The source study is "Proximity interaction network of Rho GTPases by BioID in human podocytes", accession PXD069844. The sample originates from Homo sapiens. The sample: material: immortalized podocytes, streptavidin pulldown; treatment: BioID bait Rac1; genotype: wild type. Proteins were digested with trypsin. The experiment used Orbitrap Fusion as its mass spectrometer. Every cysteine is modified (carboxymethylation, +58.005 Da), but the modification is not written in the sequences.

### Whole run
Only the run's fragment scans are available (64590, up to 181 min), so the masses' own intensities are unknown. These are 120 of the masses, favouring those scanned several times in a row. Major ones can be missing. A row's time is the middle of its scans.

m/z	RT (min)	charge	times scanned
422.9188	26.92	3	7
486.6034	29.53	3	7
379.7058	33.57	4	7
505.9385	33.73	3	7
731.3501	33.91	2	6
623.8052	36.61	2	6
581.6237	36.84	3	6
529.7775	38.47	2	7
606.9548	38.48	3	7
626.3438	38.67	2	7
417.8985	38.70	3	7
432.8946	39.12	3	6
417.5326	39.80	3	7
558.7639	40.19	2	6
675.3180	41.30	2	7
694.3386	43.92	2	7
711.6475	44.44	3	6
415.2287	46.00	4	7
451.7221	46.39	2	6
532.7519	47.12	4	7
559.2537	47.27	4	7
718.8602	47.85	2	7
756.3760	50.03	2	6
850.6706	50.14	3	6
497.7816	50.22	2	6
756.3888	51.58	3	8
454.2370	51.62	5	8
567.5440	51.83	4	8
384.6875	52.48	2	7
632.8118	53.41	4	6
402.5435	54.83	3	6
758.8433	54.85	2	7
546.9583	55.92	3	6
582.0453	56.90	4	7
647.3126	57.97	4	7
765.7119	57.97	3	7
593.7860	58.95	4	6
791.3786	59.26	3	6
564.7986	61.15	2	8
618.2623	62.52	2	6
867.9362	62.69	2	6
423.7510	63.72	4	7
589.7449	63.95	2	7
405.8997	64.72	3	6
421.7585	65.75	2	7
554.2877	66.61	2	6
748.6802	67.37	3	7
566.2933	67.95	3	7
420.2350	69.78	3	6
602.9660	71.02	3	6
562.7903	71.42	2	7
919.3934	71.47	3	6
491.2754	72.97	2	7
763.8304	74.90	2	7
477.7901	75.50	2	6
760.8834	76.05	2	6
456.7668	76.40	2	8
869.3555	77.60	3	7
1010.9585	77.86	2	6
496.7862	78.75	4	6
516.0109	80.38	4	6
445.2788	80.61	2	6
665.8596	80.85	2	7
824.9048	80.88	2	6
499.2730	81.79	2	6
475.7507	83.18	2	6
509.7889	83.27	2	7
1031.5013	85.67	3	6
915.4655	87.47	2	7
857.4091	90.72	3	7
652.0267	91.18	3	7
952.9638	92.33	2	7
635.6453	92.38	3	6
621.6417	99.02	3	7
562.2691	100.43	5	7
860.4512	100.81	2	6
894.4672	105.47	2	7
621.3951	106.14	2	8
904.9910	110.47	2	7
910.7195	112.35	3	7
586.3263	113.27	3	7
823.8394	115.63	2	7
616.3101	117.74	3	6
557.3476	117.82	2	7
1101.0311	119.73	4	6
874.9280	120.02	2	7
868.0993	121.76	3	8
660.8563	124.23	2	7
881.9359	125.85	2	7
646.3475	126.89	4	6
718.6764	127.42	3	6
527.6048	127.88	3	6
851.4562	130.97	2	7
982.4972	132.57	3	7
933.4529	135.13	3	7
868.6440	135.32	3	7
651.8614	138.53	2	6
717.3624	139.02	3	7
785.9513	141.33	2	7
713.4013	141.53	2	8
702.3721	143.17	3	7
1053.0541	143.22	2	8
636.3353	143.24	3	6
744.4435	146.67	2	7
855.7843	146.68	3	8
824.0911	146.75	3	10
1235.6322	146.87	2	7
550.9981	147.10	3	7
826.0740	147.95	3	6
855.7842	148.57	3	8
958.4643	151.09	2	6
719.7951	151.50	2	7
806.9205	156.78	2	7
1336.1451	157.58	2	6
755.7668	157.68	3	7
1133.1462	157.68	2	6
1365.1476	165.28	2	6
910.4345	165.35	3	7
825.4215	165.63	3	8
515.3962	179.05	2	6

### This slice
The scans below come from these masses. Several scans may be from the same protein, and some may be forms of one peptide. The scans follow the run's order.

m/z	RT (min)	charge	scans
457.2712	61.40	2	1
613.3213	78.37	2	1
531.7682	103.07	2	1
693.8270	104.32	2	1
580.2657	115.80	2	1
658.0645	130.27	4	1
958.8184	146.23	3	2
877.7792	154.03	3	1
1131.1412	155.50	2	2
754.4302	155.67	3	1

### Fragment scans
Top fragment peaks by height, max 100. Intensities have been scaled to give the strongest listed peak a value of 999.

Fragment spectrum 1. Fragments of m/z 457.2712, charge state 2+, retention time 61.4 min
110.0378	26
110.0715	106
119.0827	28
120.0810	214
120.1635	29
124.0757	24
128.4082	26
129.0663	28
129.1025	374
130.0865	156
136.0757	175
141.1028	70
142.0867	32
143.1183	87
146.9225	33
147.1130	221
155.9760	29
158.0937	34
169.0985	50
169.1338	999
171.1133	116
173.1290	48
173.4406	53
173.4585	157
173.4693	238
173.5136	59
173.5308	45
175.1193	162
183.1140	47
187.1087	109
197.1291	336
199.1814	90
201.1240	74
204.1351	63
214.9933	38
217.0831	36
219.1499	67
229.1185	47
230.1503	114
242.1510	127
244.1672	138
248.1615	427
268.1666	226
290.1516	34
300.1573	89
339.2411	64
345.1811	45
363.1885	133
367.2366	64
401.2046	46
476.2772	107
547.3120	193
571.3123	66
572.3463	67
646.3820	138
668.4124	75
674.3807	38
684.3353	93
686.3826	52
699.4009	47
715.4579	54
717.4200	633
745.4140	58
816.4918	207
Possible identities: {"PVAVALDTK": "secure"}
From: Pyruvate kinase PKM (PKM, P14618)
Explained peaks:
* 147.1130 = y1
* 248.1615 = y2
* 363.1885 = y3
* 476.2772 = y4
* 547.3120 = y5
* 646.3820 = y6
* 717.4200 = y7
* 816.4918 = y8
* 197.1291 = b2
* 268.1666 = b3
* 367.2366 = b4
* 129.1025 = y1-H2O
* 130.0865 = y1-NH3
* 230.1503 = y2-H2O
* 345.1811 = y3-H2O
* 699.4009 = y7-H2O
* 169.1338 = a2
* 339.2411 = a4
* 143.1183 = int. VA-CO
* 171.1133 = int. VA
* 201.1240 = int. LD-CO
* 217.0831 = int. DT
* 229.1185 = int. LD
* 242.1510 = int. AVA
* 300.1573 = int. ALD
* 401.2046 = int. ALDT

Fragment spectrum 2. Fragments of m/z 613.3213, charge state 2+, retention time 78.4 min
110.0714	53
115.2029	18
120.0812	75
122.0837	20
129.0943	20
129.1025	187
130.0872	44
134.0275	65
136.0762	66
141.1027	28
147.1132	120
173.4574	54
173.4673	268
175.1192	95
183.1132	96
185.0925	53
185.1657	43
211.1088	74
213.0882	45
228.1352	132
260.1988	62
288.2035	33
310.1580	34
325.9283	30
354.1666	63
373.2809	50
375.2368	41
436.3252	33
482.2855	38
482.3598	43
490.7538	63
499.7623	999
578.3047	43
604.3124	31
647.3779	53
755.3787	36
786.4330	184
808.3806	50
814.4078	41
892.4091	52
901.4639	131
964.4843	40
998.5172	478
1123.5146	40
Possible identities: {"LNPDGK(+226.08)SIR": "probable"}
From: DnaJ homolog subfamily B member 1 (DNAJB1, P25685)
Explained peaks:
* 175.1192 = y1
* 288.2035 = y2
* 375.2368 = y3
* 786.4330 = y5
* 901.4639 = y6
* 998.5172 = y7
* 499.7623 = y7^2
* 228.1352 = b2
* 490.7538 = y7-H2O^2
* 211.1088 = b2-NH3
* 604.3124 = prec-H2O^2
* 185.0925 = int. PD-CO
* 213.0882 = int. PD

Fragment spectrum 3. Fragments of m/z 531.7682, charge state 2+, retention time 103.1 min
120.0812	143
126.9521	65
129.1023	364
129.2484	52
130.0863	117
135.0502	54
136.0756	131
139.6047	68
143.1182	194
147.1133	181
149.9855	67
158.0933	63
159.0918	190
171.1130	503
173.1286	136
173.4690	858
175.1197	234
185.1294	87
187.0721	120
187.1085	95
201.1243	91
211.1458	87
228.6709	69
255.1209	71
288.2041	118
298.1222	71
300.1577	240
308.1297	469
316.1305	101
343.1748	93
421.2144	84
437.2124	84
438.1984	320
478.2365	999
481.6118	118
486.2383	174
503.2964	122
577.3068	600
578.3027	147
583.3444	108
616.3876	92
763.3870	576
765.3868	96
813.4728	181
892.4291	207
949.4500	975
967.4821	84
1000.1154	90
Possible identities: {"LGEWVGLCK": "secure"}
From: Small ribosomal subunit protein eS12 (RPS12, P25398)
Explained peaks:
* 147.1133 = y1
* 308.1297 = y2
* 421.2144 = y3
* 478.2365 = y4
* 577.3068 = y5
* 763.3870 = y6
* 892.4291 = y7
* 949.4500 = y8
* 171.1130 = b2
* 300.1577 = b3
* 486.2383 = b4
* 129.1023 = y1-H2O
* 130.0863 = y1-NH3
* 143.1182 = a2
* 187.0721 = int. GE
* 298.1222 = int. EW-H2O
* 316.1305 = int. EW
* 159.0918 = immonium W

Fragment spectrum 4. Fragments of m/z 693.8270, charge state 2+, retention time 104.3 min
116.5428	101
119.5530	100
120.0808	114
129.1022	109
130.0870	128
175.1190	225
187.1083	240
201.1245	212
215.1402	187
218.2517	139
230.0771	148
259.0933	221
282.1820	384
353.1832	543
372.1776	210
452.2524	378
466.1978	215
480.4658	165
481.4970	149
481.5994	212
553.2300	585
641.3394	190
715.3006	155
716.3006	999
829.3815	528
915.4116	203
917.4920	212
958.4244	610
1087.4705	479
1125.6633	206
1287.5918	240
Possible identities: {"VSLEEIYSGCTK": "secure"}
From: DnaJ homolog subfamily B member 1 (DNAJB1, P25685) (or a close relative)
Explained peaks:
* 466.1978 = y4
* 553.2300 = y5
* 716.3006 = y6
* 829.3815 = y7
* 958.4244 = y8
* 1087.4705 = y9
* 1287.5918 = y11
* 187.1083 = b2
* 129.1022 = y1-H2O
* 130.0870 = y1-NH3
* 282.1820 = b3-H2O
* 201.1245 = int. SL
* 259.0933 = int. EE
* 372.1776 = int. LEE

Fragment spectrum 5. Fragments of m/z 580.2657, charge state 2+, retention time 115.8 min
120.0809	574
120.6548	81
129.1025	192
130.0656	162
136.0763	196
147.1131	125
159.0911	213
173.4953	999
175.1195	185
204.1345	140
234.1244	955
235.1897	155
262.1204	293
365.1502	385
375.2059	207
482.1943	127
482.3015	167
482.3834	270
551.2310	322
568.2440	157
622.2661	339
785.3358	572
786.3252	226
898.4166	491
Possible identities: {"NFLYAWCGK": "secure"}
From: ATP-dependent RNA helicase A (DHX9, Q08211)
Explained peaks:
* 147.1131 = y1
* 204.1345 = y2
* 365.1502 = y3
* 551.2310 = y4
* 622.2661 = y5
* 785.3358 = y6
* 898.4166 = y7
* 262.1204 = b2
* 375.2059 = b3
* 129.1025 = y1-H2O
* 234.1244 = a2
* 120.0809 = immonium F
* 136.0763 = immonium Y
* 159.0911 = immonium W

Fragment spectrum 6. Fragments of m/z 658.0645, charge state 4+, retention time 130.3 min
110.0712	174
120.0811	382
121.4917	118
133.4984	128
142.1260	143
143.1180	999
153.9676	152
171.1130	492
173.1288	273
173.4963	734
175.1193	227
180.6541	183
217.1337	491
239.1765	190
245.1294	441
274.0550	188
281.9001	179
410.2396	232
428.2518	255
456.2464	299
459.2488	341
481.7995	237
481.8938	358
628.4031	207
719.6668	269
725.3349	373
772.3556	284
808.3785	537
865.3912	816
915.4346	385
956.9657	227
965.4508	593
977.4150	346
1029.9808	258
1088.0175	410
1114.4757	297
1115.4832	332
Possible identities: {"GLDGIPFTVDATSQIHCIEDFHR": "probable"}
From: Thyroid receptor-interacting protein 6 (TRIP6, Q15654)
Explained peaks:
* 175.1193 = y1
* 459.2488 = y3
* 977.4150 = y7
* 1114.4757 = y8
* 772.3556 = y12^2
* 865.3912 = y14^2
* 965.4508 = y16^2
* 725.3349 = y18^3
* 171.1130 = b2
* 456.2464 = b5
* 1029.9808 = y17-H2O^2
* 143.1180 = a2
* 428.2518 = a5
* 217.1337 = int. PF-CO
* 245.1294 = int. PF
* 110.0712 = immonium H
* 120.0811 = immonium F
* 1115.4832 = y8+i

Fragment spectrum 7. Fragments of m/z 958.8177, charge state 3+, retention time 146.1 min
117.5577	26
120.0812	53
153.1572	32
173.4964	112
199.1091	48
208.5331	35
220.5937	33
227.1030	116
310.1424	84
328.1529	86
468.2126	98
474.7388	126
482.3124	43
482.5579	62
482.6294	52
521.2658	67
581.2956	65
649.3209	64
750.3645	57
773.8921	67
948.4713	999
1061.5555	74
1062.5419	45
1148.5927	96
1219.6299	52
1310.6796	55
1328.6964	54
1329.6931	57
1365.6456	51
Possible identities: {"DKYSVFNFLTLPETASLPTTQASSEK": "probable"}
From: G patch domain-containing protein 1 (GPATCH1, Q9BRR8)
Explained peaks:
* 521.2658 = y5
* 649.3209 = y6
* 750.3645 = y7
* 948.4713 = y9
* 474.7388 = y9^2
* 1061.5555 = y10
* 1148.5927 = y11
* 1219.6299 = y12
* 773.8921 = y15^2
* 1328.6964 = b11
* 227.1030 = b2-NH3
* 1310.6796 = b11-H2O
* 199.1091 = int. PT
* 310.1424 = int. PET-H2O
* 328.1529 = int. PET
* 120.0812 = immonium F
* 1329.6931 = b11+i

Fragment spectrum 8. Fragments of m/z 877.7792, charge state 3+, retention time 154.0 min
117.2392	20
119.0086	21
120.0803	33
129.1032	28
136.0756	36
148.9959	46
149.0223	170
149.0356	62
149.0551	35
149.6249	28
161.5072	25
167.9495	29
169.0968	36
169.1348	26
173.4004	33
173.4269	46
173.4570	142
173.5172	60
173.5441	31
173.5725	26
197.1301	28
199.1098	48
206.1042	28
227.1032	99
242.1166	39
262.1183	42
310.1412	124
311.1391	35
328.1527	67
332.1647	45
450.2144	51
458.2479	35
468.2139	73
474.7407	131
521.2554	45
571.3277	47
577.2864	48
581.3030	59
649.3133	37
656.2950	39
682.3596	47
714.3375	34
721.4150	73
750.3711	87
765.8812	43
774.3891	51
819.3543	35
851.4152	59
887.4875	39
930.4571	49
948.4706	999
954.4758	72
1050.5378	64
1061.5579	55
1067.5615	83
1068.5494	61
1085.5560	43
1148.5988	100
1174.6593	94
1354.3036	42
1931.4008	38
Compared with scan 7, the neutral mass is about 243.12 Da lighter. The peaks in common include that scan's y5, y6, y7, y9, y9^2, y10 and y11.
Possible identities: {"YSVFNFLTLPETASLPTTQASSEK": "probable"}
From: G patch domain-containing protein 1 (GPATCH1, Q9BRR8)
Explained peaks:
* 450.2144 = y4
* 521.2554 = y5
* 649.3133 = y6
* 750.3711 = y7
* 851.4152 = y8
* 948.4706 = y9
* 474.7407 = y9^2
* 1061.5579 = y10
* 1148.5988 = y11
* 1085.5560 = b9
* 129.1032 = y1-H2O
* 930.4571 = y9-H2O
* 332.1647 = b3-H2O
* 954.4758 = b8-H2O
* 1067.5615 = b9-H2O
* 1068.5494 = b9-NH3
* 199.1098 = int. PT
* 227.1032 = int. PE
* 262.1183 = int. FN
* 310.1412 = int. PET-H2O
* 328.1527 = int. PET
* 120.0803 = immonium F
* 136.0756 = immonium Y

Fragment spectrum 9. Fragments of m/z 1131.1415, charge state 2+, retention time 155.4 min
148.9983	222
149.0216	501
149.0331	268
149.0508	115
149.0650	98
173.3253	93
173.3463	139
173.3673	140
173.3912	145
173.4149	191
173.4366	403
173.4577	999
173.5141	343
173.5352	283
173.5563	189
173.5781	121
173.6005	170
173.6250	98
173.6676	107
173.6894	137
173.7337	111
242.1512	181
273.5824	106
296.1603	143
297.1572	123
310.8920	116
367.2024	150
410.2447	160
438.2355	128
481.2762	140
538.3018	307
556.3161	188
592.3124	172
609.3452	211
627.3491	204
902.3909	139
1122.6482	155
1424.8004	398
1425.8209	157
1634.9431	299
Possible identities: {"QLAAATAPIPGATLLDDLITPAK": "uncertain"}
From: G patch domain-containing protein 1 (GPATCH1, Q9BRR8), if the peptide is right
Explained peaks:
* 1424.8004 = y14
* 1634.9431 = y16
* 242.1512 = b2
* 556.3161 = b6
* 627.3491 = b7
* 296.1603 = b3-NH3
* 367.2024 = b4-NH3
* 438.2355 = b5-NH3
* 538.3018 = b6-H2O

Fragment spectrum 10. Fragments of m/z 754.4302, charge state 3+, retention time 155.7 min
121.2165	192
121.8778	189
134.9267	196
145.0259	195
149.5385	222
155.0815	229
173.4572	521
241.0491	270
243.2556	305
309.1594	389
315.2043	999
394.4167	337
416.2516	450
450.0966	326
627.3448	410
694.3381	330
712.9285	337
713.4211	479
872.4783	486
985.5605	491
Possible identities: {"QLAAATAPIPGATLLDDLITPAK": "uncertain"}
From: G patch domain-containing protein 1 (GPATCH1, Q9BRR8), if the peptide is right
Explained peaks:
* 315.2043 = y3
* 416.2516 = y4
* 872.4783 = y8
* 985.5605 = y9
* 627.3448 = b7

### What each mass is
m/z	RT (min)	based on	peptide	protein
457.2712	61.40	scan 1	PVAVALDTK	PKM
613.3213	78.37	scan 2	LNPDGK(+226.08)SIR	DNAJB1
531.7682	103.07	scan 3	LGEWVGLCK	RPS12
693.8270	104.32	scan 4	VSLEEIYSGCTK	DNAJB1 (or a close relative)
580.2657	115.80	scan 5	NFLYAWCGK	DHX9
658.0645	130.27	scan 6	GLDGIPFTVDATSQIHCIEDFHR	TRIP6
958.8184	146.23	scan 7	DKYSVFNFLTLPETASLPTTQASSEK	GPATCH1
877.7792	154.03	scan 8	YSVFNFLTLPETASLPTTQASSEK	GPATCH1
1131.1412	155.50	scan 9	QLAAATAPIPGATLLDDLITPAK (uncertain)	GPATCH1, if the peptide is right
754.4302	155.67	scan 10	QLAAATAPIPGATLLDDLITPAK (uncertain)	GPATCH1, if the peptide is right

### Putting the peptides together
- Scans 2 and 4: 2 peptides of DnaJ homolog subfamily B member 1 (DNAJB1, P25685). These scans cover residues 170-181 and 190-198 of its 340 residues. 1 of the peptides could also come from a close relative.
- Scans 7 and 8: 2 peptides of G patch domain-containing protein 1 (GPATCH1, Q9BRR8). These scans cover residues 643-668 of its 931 residues. Scans 9 and 10 may belong here too.